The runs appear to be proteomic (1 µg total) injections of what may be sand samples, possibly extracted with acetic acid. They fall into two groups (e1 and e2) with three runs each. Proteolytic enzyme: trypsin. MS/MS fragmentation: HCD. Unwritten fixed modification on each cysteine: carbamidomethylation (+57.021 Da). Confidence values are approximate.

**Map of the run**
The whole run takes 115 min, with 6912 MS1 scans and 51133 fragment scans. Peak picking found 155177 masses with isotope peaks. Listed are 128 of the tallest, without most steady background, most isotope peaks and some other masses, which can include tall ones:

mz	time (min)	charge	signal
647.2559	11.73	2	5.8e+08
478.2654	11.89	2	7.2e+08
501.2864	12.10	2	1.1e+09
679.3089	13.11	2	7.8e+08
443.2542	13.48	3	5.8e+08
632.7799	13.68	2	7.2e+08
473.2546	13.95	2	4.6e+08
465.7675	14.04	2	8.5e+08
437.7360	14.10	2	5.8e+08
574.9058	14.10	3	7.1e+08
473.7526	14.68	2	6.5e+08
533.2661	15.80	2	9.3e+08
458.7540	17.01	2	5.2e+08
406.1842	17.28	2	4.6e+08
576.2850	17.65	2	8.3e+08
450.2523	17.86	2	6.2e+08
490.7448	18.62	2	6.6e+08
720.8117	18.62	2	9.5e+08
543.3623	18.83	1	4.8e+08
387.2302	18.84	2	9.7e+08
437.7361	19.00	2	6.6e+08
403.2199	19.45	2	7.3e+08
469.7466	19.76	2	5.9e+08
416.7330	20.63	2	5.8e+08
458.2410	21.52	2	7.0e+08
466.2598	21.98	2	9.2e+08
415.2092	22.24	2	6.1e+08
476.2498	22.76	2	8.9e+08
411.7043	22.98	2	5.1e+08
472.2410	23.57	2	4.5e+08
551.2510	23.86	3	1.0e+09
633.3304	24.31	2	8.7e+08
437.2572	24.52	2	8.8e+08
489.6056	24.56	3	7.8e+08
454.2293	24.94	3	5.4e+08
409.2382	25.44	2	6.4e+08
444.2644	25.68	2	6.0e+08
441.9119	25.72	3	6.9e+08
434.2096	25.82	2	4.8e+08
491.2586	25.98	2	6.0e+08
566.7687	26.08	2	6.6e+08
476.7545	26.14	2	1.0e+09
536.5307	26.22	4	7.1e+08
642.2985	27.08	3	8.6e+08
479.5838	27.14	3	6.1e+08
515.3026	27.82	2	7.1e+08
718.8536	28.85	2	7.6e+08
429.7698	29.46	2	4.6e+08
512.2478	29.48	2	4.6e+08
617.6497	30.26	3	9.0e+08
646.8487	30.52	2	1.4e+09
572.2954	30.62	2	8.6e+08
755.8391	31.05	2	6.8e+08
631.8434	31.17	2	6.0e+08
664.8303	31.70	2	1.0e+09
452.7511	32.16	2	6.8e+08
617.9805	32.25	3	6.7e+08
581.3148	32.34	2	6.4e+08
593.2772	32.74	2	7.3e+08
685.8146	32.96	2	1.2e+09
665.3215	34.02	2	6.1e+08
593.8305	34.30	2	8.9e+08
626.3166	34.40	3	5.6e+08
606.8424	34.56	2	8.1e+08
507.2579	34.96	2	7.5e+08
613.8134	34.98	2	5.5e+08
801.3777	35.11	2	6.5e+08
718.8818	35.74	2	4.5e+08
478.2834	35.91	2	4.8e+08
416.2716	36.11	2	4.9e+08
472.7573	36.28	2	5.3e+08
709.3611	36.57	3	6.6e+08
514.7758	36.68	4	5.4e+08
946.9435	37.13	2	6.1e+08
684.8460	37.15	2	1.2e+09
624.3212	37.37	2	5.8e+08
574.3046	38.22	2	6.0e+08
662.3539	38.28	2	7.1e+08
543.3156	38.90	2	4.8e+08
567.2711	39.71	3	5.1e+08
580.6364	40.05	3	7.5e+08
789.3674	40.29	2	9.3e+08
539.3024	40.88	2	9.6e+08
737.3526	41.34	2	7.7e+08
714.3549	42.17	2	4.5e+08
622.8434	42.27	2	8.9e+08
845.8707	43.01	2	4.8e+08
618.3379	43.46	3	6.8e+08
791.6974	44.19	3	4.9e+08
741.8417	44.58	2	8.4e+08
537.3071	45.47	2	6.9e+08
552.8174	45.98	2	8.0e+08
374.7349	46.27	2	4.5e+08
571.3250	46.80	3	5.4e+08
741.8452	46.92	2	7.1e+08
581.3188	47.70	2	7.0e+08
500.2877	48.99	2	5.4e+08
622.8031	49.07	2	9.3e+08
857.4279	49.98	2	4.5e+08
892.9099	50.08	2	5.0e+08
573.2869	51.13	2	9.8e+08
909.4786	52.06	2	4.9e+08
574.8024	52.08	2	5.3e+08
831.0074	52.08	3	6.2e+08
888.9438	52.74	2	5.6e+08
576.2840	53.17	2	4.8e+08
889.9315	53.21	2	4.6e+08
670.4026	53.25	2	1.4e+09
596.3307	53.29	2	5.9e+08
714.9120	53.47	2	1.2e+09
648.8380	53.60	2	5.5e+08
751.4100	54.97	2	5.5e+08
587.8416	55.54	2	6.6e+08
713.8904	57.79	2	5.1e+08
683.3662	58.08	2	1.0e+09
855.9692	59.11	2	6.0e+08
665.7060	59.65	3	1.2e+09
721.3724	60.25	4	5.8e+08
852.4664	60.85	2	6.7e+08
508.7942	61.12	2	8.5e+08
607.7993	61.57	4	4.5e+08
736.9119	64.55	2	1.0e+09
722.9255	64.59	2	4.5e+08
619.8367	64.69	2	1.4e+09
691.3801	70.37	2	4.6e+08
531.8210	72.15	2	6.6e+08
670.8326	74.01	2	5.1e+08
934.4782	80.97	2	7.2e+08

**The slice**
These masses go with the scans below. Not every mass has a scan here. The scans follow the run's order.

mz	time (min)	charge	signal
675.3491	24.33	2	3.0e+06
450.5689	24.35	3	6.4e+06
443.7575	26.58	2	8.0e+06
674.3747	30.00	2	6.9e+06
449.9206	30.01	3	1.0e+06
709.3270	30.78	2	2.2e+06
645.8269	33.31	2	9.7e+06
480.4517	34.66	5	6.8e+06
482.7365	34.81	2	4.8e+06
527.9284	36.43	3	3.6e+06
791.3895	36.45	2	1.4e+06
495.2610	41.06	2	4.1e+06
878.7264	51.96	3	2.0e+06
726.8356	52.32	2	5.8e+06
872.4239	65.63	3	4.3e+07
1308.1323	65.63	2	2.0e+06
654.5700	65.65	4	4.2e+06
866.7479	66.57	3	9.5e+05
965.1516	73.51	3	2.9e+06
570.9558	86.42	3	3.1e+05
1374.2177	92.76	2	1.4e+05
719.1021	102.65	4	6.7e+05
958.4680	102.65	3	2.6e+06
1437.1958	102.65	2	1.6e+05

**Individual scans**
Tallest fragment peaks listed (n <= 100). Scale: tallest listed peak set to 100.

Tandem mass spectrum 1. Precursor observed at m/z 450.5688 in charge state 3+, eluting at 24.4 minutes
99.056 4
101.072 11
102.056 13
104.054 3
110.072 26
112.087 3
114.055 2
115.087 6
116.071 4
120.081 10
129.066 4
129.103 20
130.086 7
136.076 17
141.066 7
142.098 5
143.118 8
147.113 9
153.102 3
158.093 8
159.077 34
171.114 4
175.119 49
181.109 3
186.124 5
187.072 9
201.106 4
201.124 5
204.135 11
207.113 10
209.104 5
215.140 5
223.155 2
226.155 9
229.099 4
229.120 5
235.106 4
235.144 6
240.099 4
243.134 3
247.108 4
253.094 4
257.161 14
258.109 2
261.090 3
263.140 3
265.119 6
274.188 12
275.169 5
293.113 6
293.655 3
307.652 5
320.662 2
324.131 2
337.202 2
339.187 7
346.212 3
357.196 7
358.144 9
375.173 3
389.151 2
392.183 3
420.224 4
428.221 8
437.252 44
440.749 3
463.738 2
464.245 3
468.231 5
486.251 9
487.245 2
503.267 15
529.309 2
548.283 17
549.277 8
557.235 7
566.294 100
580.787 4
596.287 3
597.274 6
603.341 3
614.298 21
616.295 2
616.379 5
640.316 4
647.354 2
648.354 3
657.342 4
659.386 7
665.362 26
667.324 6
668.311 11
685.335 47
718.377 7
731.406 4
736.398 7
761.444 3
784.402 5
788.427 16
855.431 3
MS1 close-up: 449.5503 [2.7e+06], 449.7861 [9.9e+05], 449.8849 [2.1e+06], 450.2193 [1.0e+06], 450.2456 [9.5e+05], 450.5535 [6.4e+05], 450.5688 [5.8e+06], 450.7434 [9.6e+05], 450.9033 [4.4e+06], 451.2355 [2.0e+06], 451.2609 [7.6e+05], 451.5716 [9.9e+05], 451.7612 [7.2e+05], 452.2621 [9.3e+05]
Proposed sequence: KPMEQAVEYVR
Reliability: very high
Annotated peaks: y1 at 175.119, y2 at 274.188, y3 at 437.252, y4 at 566.294, y5 at 665.362, y6 at 736.398, b2 at 226.155, b3 at 357.196, b5 at 614.298, b5++ at 307.652, b6 at 685.335, b7 at 784.402, y1-NH3 at 158.093, y2-NH3 at 257.161, y3-NH3 at 420.224, y4-H2O at 548.283, y5-H2O at 647.354, b3-H2O at 339.187, b4-H2O at 468.231, b5-H2O at 596.287, b5-NH3 at 597.274, b6-H2O at 667.324, b6-NH3 at 668.311, a6 at 657.342, internal-AV-CO at 143.118, internal-AV at 171.114, internal-PM-CO at 201.106, internal-VE-CO at 201.124, internal-PM at 229.099, internal-VE at 229.120, internal-YV-CO at 235.144, internal-EQ-H2O at 240.099, internal-EQ at 258.109, internal-ME at 261.090, internal-YV at 263.140, internal-EY-CO at 265.119, internal-EY at 293.113, internal-PME at 358.144, internal-MEQ at 389.151, internal-VEY at 392.183, imm(Q) at 101.072, imm(E) at 102.056, imm(M) at 104.054, imm(R-NH3) at 112.087, imm(Y) at 136.076

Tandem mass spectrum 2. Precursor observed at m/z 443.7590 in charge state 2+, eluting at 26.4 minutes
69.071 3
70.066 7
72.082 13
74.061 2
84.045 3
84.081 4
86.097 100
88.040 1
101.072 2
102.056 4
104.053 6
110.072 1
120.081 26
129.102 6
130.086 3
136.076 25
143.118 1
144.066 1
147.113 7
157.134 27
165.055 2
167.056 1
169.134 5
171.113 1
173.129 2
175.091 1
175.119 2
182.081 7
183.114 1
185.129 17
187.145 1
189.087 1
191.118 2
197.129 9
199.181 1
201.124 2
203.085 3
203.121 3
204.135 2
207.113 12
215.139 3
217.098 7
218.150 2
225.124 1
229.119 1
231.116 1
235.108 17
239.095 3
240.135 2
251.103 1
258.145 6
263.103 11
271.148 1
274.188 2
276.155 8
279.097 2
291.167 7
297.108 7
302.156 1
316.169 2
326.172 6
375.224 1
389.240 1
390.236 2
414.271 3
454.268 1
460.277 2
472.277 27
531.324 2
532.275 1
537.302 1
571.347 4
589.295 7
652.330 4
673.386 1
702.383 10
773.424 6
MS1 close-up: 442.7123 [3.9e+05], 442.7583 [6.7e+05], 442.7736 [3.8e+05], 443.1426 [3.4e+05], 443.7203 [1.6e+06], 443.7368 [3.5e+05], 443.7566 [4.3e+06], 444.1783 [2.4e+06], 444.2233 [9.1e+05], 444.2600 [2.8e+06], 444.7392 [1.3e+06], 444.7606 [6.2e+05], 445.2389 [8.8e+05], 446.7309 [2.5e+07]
Proposed sequence: IAMVPVEK
Reliability: very high
Annotated peaks: y1 at 147.113, y2 at 276.155, y3 at 375.224, y4 at 472.277, y5 at 571.347, y6 at 702.383, y7 at 773.424, b2 at 185.129, b3 at 316.169, y1-H2O at 129.102, y1-NH3 at 130.086, y2-H2O at 258.145, y4-H2O at 454.268, a2 at 157.134, internal-VP-CO at 169.134, internal-AM-CO at 175.091, internal-VP at 197.129, internal-VE-CO at 201.124, internal-AM at 203.085, internal-MV-CO at 203.121, internal-VE at 229.119, internal-MV at 231.116, internal-AMV at 302.156, internal-PVE at 326.172, imm(P) at 70.066, imm(V) at 72.082, imm(E-H2O) at 84.045, imm(K-NH3) at 84.081, imm(L/I) at 86.097, imm(E) at 102.056, imm(M) at 104.053

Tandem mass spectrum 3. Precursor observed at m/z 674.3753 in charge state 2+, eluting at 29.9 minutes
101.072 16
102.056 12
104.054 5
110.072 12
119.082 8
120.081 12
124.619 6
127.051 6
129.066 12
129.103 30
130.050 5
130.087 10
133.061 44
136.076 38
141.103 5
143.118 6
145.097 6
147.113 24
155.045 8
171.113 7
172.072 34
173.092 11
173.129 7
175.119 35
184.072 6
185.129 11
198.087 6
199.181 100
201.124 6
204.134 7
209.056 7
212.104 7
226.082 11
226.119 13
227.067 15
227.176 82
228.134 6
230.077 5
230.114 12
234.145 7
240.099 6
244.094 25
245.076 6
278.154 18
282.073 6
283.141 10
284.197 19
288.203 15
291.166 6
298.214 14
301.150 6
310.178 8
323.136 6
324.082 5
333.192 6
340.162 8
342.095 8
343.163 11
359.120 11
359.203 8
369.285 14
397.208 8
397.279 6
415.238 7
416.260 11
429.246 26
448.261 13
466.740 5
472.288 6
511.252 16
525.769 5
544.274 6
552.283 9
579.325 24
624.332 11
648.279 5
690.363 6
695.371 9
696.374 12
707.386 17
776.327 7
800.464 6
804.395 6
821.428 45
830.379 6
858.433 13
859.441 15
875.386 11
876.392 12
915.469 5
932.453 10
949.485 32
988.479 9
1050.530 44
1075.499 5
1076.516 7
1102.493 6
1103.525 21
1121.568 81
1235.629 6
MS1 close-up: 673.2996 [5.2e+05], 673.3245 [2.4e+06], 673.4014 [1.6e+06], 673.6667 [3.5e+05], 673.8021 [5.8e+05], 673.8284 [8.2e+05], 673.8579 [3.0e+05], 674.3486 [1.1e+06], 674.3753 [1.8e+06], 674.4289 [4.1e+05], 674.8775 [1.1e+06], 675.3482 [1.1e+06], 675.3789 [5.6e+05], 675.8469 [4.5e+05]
Proposed sequence: ILATQNQYQLR
Reliability: very high
Annotated peaks: y1 at 175.119, y2 at 288.203, y3 at 416.260, y4 at 579.325, y5 at 707.386, y6 at 821.428, y7 at 949.485, y8 at 1050.530, y8++ at 525.769, y9 at 1121.568, b2 at 227.176, b3 at 298.214, y5-NH3 at 690.363, y6-NH3 at 804.395, y7-NH3 at 932.453, y9-H2O++ at 552.283, b6-NH3 at 624.332, a2 at 199.181, internal-AT-CO at 145.097, internal-AT at 173.092, internal-LA at 185.129, internal-TQ-H2O at 212.104, internal-TQ at 230.114, internal-ATQ-H2O at 283.141, internal-ATQ at 301.150, imm(Q) at 101.072, imm(Y) at 136.076

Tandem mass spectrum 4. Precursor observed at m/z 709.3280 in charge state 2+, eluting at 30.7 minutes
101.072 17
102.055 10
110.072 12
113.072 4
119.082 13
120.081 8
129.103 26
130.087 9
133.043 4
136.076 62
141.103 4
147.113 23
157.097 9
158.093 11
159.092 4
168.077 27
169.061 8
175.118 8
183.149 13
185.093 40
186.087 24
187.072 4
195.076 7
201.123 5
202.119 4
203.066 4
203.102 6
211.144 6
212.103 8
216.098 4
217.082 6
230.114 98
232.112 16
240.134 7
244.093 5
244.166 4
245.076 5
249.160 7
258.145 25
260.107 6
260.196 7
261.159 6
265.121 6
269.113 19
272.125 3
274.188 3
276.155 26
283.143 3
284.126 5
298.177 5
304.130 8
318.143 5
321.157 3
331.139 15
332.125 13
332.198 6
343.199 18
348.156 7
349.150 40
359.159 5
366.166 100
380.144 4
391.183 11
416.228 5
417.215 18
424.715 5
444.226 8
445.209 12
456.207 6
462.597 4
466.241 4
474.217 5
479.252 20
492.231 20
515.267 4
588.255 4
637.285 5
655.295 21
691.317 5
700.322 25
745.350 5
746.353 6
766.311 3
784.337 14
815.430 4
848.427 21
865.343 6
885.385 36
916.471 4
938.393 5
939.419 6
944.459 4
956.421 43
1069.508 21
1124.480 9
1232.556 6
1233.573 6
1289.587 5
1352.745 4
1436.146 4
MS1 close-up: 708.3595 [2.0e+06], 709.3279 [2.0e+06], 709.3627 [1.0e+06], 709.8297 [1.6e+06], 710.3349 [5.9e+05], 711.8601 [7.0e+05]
Proposed sequence: QGYLATEYTDEK
Reliability: very high
Annotated peaks: y1 at 147.113, y2 at 276.155, y3 at 391.183, y4 at 492.231, y5 at 655.295, y6 at 784.337, y7 at 885.385, y8 at 956.421, y9 at 1069.508, y10 at 1232.556, y11 at 1289.587, b2 at 186.087, b3 at 349.150, y1-H2O at 129.103, y1-NH3 at 130.087, y2-H2O at 258.145, y4-H2O at 474.217, y5-H2O at 637.285, b2-H2O at 168.077, b2-NH3 at 169.061, b3-H2O at 331.139, b3-NH3 at 332.125, b4-H2O at 444.226, b4-NH3 at 445.209, b5-H2O at 515.267, b7-H2O at 745.350, b10-H2O at 1124.480, a1 at 101.072, a2 at 158.093, a3 at 321.157, precursor-H2O++ at 700.322, internal-TD at 217.082, internal-DE at 245.076, internal-YT at 265.121, internal-YTD at 380.144, imm(E) at 102.055, imm(Y) at 136.076

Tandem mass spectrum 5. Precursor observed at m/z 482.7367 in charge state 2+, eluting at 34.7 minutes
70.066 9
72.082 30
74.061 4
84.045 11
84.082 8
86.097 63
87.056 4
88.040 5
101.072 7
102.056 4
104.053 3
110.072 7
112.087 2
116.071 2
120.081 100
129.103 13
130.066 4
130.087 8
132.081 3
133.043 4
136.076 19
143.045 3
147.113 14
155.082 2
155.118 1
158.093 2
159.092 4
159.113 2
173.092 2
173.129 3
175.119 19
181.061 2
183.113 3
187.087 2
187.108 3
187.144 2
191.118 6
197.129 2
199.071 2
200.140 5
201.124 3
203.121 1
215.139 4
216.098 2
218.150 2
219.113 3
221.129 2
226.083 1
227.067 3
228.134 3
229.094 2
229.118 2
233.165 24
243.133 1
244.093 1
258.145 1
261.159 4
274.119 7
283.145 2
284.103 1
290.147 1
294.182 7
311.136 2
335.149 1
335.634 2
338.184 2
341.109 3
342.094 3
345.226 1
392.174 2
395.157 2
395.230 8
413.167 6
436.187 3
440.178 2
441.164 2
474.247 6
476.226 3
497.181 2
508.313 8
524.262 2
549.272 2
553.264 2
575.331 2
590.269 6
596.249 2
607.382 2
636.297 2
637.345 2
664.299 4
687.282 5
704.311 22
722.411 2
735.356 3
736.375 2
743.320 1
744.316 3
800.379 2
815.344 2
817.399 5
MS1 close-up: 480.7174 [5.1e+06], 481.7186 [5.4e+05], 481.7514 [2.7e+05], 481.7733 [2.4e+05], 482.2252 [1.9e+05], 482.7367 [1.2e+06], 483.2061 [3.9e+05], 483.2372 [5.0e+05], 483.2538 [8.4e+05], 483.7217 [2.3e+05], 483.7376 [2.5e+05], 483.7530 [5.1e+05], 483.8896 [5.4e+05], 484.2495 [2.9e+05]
Proposed sequence: FLNNWDR
Reliability: very high
Annotated peaks: y1 at 175.119, y2 at 290.147, y3 at 476.226, y4 at 590.269, y5 at 704.311, y6 at 817.399, b2 at 261.159, y1-NH3 at 158.093, y5-NH3 at 687.282, y6-NH3 at 800.379, a2 at 233.165, internal-LN-CO at 200.140, internal-LN at 228.134, internal-NN at 229.094, imm(L/I) at 86.097, imm(N) at 87.056, imm(D) at 88.040, imm(R-NH3) at 112.087, imm(F) at 120.081, imm(W) at 159.092

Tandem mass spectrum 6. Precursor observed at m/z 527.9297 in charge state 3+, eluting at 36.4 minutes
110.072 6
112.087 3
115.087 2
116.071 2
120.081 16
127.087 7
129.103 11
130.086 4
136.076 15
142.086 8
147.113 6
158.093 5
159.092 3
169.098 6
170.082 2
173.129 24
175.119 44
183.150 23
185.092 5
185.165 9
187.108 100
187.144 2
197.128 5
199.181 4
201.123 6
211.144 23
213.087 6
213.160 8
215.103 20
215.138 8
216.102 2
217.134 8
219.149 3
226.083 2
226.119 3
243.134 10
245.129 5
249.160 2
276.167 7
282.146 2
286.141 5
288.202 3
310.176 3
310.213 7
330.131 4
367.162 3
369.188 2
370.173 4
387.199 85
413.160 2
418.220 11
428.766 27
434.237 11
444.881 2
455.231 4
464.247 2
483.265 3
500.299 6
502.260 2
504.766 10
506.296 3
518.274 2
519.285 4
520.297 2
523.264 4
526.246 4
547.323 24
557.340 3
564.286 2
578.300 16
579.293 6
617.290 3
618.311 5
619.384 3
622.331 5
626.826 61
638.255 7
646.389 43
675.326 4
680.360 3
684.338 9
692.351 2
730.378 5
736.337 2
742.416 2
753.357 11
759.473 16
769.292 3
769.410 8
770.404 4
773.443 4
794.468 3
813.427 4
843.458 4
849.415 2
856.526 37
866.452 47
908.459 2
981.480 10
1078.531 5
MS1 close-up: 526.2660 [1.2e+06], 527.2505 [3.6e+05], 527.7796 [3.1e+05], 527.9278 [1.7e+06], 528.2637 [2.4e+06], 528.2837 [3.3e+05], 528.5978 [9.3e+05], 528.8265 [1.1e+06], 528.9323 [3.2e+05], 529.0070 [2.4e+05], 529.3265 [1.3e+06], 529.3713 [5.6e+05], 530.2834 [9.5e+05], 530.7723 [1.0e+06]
Proposed sequence: DVDPFVRPGPDPDR
Reliability: very high
Annotated peaks: y1 at 175.119, y3 at 387.199, y7 at 753.357, y8++ at 455.231, y9++ at 504.766, y10++ at 578.300, y11++ at 626.826, y11+++ at 418.220, y12++ at 684.338, b2 at 215.103, b3 at 330.131, y1-NH3 at 158.093, y3-H2O at 369.188, y3-NH3 at 370.173, y11-NH3++ at 618.311, b8-H2O at 908.459, a2 at 187.108, internal-PGPD at 367.162, internal-PFVR at 500.299, imm(R-NH3) at 112.087, imm(F) at 120.081

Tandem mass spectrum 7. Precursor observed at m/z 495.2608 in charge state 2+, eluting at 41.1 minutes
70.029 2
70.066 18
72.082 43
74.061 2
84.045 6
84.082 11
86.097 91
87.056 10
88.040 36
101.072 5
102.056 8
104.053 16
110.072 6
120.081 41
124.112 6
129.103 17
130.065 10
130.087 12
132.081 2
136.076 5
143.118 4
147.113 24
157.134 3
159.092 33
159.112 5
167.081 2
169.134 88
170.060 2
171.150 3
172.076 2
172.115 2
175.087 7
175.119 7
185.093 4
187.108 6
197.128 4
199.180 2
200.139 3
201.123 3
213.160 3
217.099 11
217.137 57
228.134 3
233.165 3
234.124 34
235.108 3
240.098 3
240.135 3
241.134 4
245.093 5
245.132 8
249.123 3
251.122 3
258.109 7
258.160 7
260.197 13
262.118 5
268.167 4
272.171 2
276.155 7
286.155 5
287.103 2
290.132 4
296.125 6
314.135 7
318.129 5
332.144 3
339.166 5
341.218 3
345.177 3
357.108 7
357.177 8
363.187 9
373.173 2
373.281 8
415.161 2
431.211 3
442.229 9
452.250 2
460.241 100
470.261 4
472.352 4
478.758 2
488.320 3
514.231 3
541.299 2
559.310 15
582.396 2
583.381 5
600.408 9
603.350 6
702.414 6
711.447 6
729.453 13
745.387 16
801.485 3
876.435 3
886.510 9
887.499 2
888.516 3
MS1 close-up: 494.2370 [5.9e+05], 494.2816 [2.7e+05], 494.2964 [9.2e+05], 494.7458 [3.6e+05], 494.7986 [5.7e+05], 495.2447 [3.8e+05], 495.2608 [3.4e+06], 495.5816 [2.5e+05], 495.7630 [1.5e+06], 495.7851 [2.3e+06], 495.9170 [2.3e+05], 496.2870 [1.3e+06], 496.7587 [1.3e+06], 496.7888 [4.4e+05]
Proposed sequence: LMWVPSEK
Reliability: very high
Annotated peaks: y1 at 147.113, y2 at 276.155, y3 at 363.187, y4 at 460.241, y5 at 559.310, y6 at 745.387, y7 at 876.435, b2 at 245.132, b3 at 431.211, y1-H2O at 129.103, y1-NH3 at 130.087, y3-H2O at 345.177, y4-H2O at 442.229, y5-H2O at 541.299, a2 at 217.137, internal-PS-H2O at 167.081, internal-VP-CO at 169.134, internal-PS at 185.093, internal-VP at 197.128, internal-WV-CO at 258.160, internal-WV at 286.155, internal-MW-CO at 290.132, internal-PSE-H2O at 296.125, internal-PSE at 314.135, internal-MW at 318.129, imm(P) at 70.066, imm(V) at 72.082, imm(E-H2O) at 84.045, imm(K-NH3) at 84.082, imm(L/I) at 86.097, imm(E) at 102.056, imm(M) at 104.053, imm(W) at 159.092

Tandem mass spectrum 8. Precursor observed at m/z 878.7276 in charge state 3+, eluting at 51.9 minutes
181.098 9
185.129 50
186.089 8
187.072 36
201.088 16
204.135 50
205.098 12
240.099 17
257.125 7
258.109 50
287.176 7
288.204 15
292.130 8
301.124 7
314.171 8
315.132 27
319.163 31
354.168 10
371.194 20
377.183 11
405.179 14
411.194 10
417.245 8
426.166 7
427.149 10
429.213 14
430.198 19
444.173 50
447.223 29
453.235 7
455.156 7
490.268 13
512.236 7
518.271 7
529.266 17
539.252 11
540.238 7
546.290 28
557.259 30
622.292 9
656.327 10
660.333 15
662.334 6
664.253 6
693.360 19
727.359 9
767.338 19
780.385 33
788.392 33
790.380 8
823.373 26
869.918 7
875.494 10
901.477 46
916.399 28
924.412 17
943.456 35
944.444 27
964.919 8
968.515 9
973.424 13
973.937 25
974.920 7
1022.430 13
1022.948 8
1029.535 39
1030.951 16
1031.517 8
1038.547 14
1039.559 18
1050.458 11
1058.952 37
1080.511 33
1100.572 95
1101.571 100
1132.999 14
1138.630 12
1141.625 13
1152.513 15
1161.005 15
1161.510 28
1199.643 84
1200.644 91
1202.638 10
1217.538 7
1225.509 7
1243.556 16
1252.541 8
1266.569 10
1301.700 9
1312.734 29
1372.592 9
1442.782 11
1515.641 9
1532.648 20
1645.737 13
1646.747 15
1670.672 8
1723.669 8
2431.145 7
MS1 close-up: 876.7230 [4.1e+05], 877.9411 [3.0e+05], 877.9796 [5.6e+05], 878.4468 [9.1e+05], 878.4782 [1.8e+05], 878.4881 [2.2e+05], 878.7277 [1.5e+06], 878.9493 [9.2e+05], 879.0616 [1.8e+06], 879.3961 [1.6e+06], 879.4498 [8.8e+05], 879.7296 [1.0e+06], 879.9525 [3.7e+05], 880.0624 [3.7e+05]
Proposed sequence: IAEGFGNNGELCEYHYSFVQDGK
Reliability: very high
Annotated peaks: y2 at 204.135, y3 at 319.163, y4 at 447.223, y5 at 546.290, y6 at 693.360, y7 at 780.385, y8 at 943.456, y9 at 1080.511, y10++ at 622.292, y12 at 1532.648, y13 at 1645.737, y13++ at 823.373, y15++ at 916.399, y16++ at 973.424, y18++ at 1058.952, y20++ at 1161.005, y21++ at 1225.509, b2 at 185.129, b3 at 314.171, b4 at 371.194, b5 at 518.271, y4-H2O at 429.213, y4-NH3 at 430.198, y5-NH3 at 529.266, y12-NH3 at 1515.641, y16-NH3++ at 964.919, y18-NH3++ at 1050.458, y22-NH3++ at 1252.541, a5 at 490.268, internal-AEG-H2O at 240.099, internal-AEG at 258.109, internal-AEGF at 405.179, y20++ M+1 at 1161.510, y13 M+1 at 1646.747
Looks chimeric with: GEQEIVAQLQNEEIR/2 at m/z 878.45, with b2 at 187.072, y2 at 288.204, b3 at 315.132, y3 at 417.245, b4 at 444.173, b5 at 557.259, b6 at 656.327, y5 at 660.333, b7 at 727.359, y6 at 788.392, y7 at 901.477, y8 at 1029.535, y9 at 1100.572, y10 at 1199.643

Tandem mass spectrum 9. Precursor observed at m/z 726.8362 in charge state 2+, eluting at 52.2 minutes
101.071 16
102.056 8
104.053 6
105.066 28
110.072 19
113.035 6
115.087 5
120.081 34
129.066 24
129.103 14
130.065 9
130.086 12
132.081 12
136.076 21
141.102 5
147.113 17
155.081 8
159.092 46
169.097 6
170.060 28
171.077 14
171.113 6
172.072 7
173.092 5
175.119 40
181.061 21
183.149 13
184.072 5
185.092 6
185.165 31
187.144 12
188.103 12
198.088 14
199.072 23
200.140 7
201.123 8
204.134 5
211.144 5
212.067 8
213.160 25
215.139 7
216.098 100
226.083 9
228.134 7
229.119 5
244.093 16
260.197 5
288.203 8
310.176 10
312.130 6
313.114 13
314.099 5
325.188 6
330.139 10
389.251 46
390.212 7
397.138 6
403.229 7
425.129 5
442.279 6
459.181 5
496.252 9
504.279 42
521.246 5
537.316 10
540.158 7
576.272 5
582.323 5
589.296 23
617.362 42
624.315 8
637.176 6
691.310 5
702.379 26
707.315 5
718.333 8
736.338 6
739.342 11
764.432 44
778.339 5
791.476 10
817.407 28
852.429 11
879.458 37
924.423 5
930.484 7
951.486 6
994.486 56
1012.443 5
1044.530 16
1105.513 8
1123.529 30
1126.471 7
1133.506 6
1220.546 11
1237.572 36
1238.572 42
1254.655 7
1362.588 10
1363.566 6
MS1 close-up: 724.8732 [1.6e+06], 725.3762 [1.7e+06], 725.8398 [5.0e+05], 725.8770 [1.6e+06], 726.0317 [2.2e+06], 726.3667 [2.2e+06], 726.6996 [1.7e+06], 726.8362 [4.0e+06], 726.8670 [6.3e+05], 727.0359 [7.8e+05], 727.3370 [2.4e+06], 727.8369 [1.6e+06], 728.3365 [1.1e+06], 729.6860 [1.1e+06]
Proposed sequence: TNNEDDFLDTLR
Reliability: very high
Annotated peaks: y1 at 175.119, y2 at 288.203, y3 at 389.251, y4 at 504.279, y5 at 617.362, y6 at 764.432, y7 at 879.458, y8 at 994.486, y9 at 1123.529, y10 at 1237.572, b2 at 216.098, b3 at 330.139, b4 at 459.181, y9-H2O at 1105.513, y10-NH3 at 1220.546, b2-H2O at 198.088, b2-NH3 at 199.072, b3-H2O at 312.130, b3-NH3 at 313.114, a2 at 188.103, internal-TL-CO at 187.144, internal-LD-CO at 201.123, internal-TL at 215.139, internal-NE-H2O at 226.083, internal-LD at 229.119, internal-NE at 244.093, imm(E) at 102.056, imm(F) at 120.081, y10 M+1 at 1238.572

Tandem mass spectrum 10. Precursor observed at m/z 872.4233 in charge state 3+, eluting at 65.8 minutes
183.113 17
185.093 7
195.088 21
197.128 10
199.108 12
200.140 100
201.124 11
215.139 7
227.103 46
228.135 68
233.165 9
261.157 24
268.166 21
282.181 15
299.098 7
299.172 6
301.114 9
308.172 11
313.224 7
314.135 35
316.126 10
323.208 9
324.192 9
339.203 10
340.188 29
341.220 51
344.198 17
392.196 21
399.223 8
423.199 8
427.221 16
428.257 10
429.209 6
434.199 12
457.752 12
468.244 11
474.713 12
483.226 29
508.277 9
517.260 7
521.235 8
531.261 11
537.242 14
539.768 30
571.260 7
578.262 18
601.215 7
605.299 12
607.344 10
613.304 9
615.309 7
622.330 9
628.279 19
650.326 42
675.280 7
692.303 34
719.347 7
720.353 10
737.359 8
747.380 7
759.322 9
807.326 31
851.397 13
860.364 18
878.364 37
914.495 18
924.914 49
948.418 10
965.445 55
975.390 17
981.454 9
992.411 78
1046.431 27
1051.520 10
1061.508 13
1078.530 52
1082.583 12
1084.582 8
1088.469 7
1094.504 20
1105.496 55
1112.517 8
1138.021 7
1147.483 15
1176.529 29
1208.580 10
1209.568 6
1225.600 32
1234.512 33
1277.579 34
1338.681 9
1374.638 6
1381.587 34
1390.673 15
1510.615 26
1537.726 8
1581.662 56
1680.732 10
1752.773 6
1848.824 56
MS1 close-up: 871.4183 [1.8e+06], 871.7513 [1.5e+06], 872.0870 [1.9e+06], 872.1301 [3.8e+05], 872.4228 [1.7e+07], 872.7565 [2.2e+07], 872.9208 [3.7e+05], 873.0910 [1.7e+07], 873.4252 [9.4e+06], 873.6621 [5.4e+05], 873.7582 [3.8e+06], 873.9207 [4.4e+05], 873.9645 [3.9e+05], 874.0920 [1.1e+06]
Proposed sequence: GHLDNISNNLFLTAINADNGEMNK
Reliability: very high
Annotated peaks: y2 at 261.157, y3 at 392.196, y4 at 521.235, y5 at 578.262, y6 at 692.303, y7 at 807.326, y8 at 878.364, y9 at 992.411, y10 at 1105.496, y11 at 1176.529, y12 at 1277.579, y13 at 1390.673, y14 at 1537.726, b2 at 195.088, b3 at 308.172, b4 at 423.199, b5 at 537.242, b6 at 650.326, b7 at 737.359, b8 at 851.397, b9 at 965.445, b9++ at 483.226, b10 at 1078.530, b10++ at 539.768, b11 at 1225.600, b11++ at 613.304, b12 at 1338.681, y6-NH3 at 675.280, y8-H2O at 860.364, y9-NH3 at 975.390, y10-NH3 at 1088.469, b7-H2O at 719.347, b9-NH3 at 948.418, b9-NH3++ at 474.713, b10-NH3 at 1061.508, b10-NH3++ at 531.261, b11-NH3 at 1208.580, b14-NH3++ at 747.380, a6 at 622.330, internal-IS-H2O at 183.113, internal-LT-H2O at 197.128, internal-IS at 201.124, internal-LT at 215.139, internal-AIN at 299.172, internal-NAD at 301.114, internal-SNN at 316.126, internal-NISN at 429.209
Looks chimeric with: NLLSPELPAVAEFSTGETMGHSGDR/3 at m/z 872.43, with b2 at 228.135, b3 at 341.220, y4 at 434.199, y5 at 571.260, y6 at 628.279, y7 at 759.322, y10 at 1046.431, y11 at 1147.483, y12 at 1234.512, y13 at 1381.587, y14 at 1510.615, y15 at 1581.662, y16 at 1680.732, y18 at 1848.824

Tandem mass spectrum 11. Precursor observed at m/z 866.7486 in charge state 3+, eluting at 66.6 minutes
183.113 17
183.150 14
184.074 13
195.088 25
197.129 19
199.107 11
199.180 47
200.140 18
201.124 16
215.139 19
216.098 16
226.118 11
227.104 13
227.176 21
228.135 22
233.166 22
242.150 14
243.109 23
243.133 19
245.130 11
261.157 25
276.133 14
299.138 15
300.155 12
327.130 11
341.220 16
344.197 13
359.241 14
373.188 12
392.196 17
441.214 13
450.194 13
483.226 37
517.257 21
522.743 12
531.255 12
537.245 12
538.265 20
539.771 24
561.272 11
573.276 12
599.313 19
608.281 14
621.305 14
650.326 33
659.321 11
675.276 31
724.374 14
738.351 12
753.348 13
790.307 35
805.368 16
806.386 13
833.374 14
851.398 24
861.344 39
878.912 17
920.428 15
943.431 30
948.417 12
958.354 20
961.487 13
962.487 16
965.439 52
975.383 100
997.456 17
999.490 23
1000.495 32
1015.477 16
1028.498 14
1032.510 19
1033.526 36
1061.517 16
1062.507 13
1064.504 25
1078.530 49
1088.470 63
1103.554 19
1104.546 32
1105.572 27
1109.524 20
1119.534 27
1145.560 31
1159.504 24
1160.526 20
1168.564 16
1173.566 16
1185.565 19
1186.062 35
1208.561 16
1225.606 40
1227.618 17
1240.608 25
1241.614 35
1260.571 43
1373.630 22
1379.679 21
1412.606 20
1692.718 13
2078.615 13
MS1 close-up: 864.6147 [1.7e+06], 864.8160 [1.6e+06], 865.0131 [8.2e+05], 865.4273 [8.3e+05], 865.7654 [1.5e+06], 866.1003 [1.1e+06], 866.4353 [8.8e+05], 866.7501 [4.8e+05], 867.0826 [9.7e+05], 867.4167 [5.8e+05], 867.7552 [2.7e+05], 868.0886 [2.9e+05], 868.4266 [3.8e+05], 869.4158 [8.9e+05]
Relative to scan 10, the neutral mass is about 17.02 Da lighter. The peaks in common include that scan's b8, b9, b9++, b10, b10++, b11, y2 and y3. Shifted by that mass: scan 10's y6 to 675.276, y7 to 790.307, y8 to 861.344, y9 to 975.383, y10 to 1088.470.
Proposed sequence: GHLDNISNNLFLTAINADN[Ammonia-loss]GEMNK
Reliability: moderate
Not ruled out: GHLDNISNNLFLTAINADNGEMN[Ammonia-loss]K (very low)
Same sequence; the site is what is uncertain.
Annotated peaks, taking the likeliest candidate: y2 at 261.157, y3 at 392.196, y6 at 675.276, y7 at 790.307, y8 at 861.344, y9 at 975.383, y10 at 1088.470, y11 at 1159.504, y12 at 1260.571, y13 at 1373.630, b2 at 195.088, b5 at 537.245, b6 at 650.326, b8 at 851.398, b9 at 965.439, b9++ at 483.226, b10 at 1078.530, b10++ at 539.771, b11 at 1225.606, b18++ at 962.487, y9-NH3 at 958.354, b9-NH3 at 948.417, b10-NH3 at 1061.517, b10-NH3++ at 531.255, b11-NH3 at 1208.561, b22-H2O++ at 1160.526

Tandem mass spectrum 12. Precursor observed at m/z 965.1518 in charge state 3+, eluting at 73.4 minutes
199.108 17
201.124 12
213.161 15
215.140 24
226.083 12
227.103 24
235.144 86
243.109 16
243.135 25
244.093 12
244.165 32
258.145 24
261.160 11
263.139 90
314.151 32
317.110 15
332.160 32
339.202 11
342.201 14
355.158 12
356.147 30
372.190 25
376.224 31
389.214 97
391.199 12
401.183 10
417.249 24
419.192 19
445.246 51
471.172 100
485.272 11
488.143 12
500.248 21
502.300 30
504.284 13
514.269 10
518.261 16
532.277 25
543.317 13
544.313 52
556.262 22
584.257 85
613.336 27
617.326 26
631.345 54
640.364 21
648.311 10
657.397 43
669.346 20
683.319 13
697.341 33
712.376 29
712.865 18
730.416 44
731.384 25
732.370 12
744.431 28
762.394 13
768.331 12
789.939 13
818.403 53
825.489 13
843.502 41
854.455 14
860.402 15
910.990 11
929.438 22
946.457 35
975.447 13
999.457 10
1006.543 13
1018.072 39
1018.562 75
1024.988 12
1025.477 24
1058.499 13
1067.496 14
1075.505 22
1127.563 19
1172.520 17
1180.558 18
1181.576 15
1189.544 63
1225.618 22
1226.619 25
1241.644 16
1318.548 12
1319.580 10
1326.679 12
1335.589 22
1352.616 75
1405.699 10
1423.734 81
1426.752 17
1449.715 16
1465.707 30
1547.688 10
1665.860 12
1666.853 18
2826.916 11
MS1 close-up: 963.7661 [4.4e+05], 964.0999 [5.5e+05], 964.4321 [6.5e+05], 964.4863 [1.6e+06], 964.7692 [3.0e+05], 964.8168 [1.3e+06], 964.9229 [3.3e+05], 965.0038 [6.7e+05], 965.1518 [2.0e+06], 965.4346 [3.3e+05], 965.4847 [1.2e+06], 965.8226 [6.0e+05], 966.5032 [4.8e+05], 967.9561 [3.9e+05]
Proposed sequence: VSPSFIVLPEEDILYNEQSNDINQK isolated at M+2
Reliability: very high
Annotated peaks: y3 at 389.214, y4 at 502.300, y5 at 617.326, y7 at 818.403, y8 at 946.457, y9 at 1075.505, y10 at 1189.544, y11 at 1352.616, y12 at 1465.707, y17++ at 1024.988, b5 at 518.261, b6 at 631.345, b7 at 730.416, b8 at 843.502, b13 at 1426.752, y2-NH3 at 258.145, y3-NH3 at 372.190, y4-NH3 at 485.272, y4-NH3++ at 243.135, y7-NH3++ at 401.183, y8-NH3 at 929.438, y10-NH3 at 1172.520, y11-NH3 at 1335.589, b5-H2O at 500.248, b6-H2O at 613.336, b8-H2O at 825.489, internal-PSF-H2O at 314.151, internal-SND at 317.110, internal-PSF at 332.160, internal-DIL at 342.201, internal-PEE at 356.147, internal-LYN at 391.199, internal-SPSF at 419.192, internal-PSFI at 445.246, internal-PEED at 471.172, internal-ILYN at 504.284, internal-PSFIV at 544.313, internal-PEEDI at 584.257, internal-PSFIVL at 657.397, internal-PEEDIL at 697.341

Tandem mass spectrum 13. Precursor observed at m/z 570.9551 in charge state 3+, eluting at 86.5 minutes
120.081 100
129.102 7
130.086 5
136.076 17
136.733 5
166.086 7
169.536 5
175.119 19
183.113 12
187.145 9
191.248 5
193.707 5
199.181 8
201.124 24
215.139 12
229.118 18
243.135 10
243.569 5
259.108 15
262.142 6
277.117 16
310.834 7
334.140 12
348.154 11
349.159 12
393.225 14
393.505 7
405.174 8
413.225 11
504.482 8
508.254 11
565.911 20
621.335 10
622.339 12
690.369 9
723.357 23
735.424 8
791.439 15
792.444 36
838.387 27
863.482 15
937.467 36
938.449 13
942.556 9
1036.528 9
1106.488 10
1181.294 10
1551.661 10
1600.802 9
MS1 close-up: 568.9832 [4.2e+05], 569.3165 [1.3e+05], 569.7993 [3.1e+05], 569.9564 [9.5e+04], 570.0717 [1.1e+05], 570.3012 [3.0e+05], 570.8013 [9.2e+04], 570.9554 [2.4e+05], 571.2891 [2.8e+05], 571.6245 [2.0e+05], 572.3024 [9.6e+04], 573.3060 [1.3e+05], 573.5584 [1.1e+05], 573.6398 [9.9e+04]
Proposed sequence: LDIEGFVVDYFTHR
Reliability: very high
Annotated peaks: y1 at 175.119, y3 at 413.225, y5 at 723.357, y6 at 838.387, y7 at 937.467, y8 at 1036.528, b2 at 229.118, a2 at 201.124, internal-IE-CO at 215.139, internal-IE at 243.135, internal-EGF at 334.140, imm(F) at 120.081, imm(Y) at 136.076

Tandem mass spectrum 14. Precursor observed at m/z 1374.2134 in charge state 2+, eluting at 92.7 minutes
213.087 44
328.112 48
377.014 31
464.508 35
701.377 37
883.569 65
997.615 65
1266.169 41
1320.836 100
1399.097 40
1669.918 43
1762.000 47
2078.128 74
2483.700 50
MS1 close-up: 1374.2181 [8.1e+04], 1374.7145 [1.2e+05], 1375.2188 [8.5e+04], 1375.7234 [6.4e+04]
Proposed sequence: TEDPDLPAFYYDPLINPIVLSNLK
Reliability: low
Annotated peaks: y8 at 883.569, y9 at 997.615, y12 at 1320.836, y15 at 1762.000, b2-H2O at 213.087, b3-H2O at 328.112

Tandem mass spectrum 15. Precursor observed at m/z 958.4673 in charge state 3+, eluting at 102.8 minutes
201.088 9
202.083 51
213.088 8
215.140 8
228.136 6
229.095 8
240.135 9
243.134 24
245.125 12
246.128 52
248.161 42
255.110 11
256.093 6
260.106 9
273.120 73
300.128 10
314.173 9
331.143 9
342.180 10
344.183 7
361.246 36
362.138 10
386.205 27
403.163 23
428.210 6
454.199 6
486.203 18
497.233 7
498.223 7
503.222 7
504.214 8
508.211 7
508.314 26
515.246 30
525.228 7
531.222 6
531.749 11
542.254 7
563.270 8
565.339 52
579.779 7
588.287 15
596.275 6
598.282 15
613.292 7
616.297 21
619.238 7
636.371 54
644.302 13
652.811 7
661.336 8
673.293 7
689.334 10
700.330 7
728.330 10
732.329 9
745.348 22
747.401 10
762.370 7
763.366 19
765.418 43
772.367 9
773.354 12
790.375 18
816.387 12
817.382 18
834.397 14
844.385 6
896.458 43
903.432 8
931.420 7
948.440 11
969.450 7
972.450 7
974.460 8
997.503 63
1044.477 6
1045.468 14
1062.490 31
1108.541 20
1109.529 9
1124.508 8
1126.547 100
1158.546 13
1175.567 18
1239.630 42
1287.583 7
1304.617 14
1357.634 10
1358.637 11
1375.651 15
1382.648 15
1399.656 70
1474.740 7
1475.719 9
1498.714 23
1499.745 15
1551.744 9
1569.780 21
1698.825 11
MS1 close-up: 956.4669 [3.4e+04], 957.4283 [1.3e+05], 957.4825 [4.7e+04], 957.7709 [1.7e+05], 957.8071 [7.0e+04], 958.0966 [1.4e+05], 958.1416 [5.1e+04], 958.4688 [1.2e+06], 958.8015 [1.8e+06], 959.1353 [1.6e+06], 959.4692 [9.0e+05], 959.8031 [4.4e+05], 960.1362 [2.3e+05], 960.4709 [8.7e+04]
Proposed sequence: NSALETFANNLEAVCIETMEAGFLTK
Reliability: very high
Annotated peaks: y2 at 248.161, y3 at 361.246, y4 at 508.314, y5 at 565.339, y6 at 636.371, y7 at 765.418, y8 at 896.458, y9 at 997.503, y10 at 1126.547, y11 at 1239.630, y12 at 1399.656, y12++ at 700.330, y13 at 1498.714, y14 at 1569.780, y15 at 1698.825, b2 at 202.083, b3 at 273.120, b4 at 386.205, b5 at 515.246, b6 at 616.297, b7 at 763.366, b8 at 834.397, b9 at 948.440, b10 at 1062.490, b11 at 1175.567, b12 at 1304.617, b13 at 1375.651, b14 at 1474.740, y7-H2O at 747.401, y10-H2O at 1108.541, y10-NH3 at 1109.529, y12-NH3 at 1382.648, y14-H2O at 1551.744, b3-H2O at 255.110, b3-NH3 at 256.093, b5-H2O at 497.233, b5-NH3 at 498.223, b6-H2O at 598.282, b7-H2O at 745.348, b8-H2O at 816.387, b8-NH3 at 817.382, b9-NH3 at 931.420, b10-H2O at 1044.477, b10-NH3 at 1045.468, b11-NH3 at 1158.546, b12-NH3 at 1287.583, b13-H2O at 1357.634, b13-NH3 at 1358.637, a3 at 245.125, internal-EA at 201.088, internal-LT at 215.140, internal-NL at 228.136, internal-NN at 229.095, internal-LE at 243.134, internal-VC at 260.106, internal-ANN at 300.128, internal-ALE at 314.173, internal-AVC at 331.143, internal-NNL at 342.180, internal-LET at 344.183, internal-ETM at 362.138, internal-CIE at 403.163, internal-CIET at 504.214

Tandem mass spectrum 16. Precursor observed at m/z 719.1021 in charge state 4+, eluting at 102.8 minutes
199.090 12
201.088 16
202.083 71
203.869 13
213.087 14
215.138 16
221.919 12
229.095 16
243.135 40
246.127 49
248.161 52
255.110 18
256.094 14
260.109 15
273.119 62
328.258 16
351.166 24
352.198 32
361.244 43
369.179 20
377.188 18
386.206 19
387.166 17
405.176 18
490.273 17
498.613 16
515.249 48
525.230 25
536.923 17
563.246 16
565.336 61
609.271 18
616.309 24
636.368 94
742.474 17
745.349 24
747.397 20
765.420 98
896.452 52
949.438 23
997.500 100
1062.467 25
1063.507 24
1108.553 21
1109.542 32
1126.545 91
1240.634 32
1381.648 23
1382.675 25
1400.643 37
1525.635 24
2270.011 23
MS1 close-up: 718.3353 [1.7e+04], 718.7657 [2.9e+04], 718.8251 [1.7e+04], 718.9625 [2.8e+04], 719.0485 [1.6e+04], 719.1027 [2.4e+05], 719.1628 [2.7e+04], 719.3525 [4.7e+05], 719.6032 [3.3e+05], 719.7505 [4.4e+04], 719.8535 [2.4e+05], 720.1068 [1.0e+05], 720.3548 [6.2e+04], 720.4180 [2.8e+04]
Same neutral mass as scan 15, at another charge and at about the same time. Shared peaks include that scan's y2, y3, y5, y6, y7, y8, y9 and y10.
Proposed sequence: NSALETFANNLEAVCIETMEAGFLTK
Reliability: very high
Annotated peaks: y2 at 248.161, y3 at 361.244, y5 at 565.336, y6 at 636.368, y7 at 765.420, y8 at 896.452, y9 at 997.500, y10 at 1126.545, b2 at 202.083, b3 at 273.119, b4 at 386.206, b5 at 515.249, b10 at 1062.467, y7-H2O at 747.397, y10-H2O at 1108.553, y12-H2O at 1381.648, b3-H2O at 255.110, b3-NH3 at 256.094, b4-NH3 at 369.179, b7-H2O at 745.349, internal-EA at 201.088, internal-LT at 215.138, internal-NN at 229.095, internal-LE at 243.135, internal-VC at 260.109, internal-EAGF at 405.176

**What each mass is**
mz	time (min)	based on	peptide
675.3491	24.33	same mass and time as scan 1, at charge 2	KPMEQAVEYVR
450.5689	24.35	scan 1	KPMEQAVEYVR
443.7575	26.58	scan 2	IAMVPVEK
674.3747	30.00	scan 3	ILATQNQYQLR
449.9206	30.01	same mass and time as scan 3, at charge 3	ILATQNQYQLR
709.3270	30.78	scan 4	QGYLATEYTDEK
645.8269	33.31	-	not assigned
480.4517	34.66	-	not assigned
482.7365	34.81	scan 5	FLNNWDR
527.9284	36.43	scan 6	DVDPFVRPGPDPDR
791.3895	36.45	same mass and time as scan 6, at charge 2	DVDPFVRPGPDPDR
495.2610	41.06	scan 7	LMWVPSEK
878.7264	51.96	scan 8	IAEGFGNNGELCEYHYSFVQDGK
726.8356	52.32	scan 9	TNNEDDFLDTLR
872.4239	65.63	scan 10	GHLDNISNNLFLTAINADNGEMNK
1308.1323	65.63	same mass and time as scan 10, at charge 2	GHLDNISNNLFLTAINADNGEMNK
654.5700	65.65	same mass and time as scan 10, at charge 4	GHLDNISNNLFLTAINADNGEMNK
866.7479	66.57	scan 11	GHLDNISNNLFLTAINADN[Ammonia-loss]GEMNK (uncertain)
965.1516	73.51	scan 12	VSPSFIVLPEEDILYNEQSNDINQK isolated at M+2
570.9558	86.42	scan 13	LDIEGFVVDYFTHR
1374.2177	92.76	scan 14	TEDPDLPAFYYDPLINPIVLSNLK (uncertain)
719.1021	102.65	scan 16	NSALETFANNLEAVCIETMEAGFLTK
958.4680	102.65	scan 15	NSALETFANNLEAVCIETMEAGFLTK
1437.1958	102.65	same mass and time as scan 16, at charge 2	NSALETFANNLEAVCIETMEAGFLTK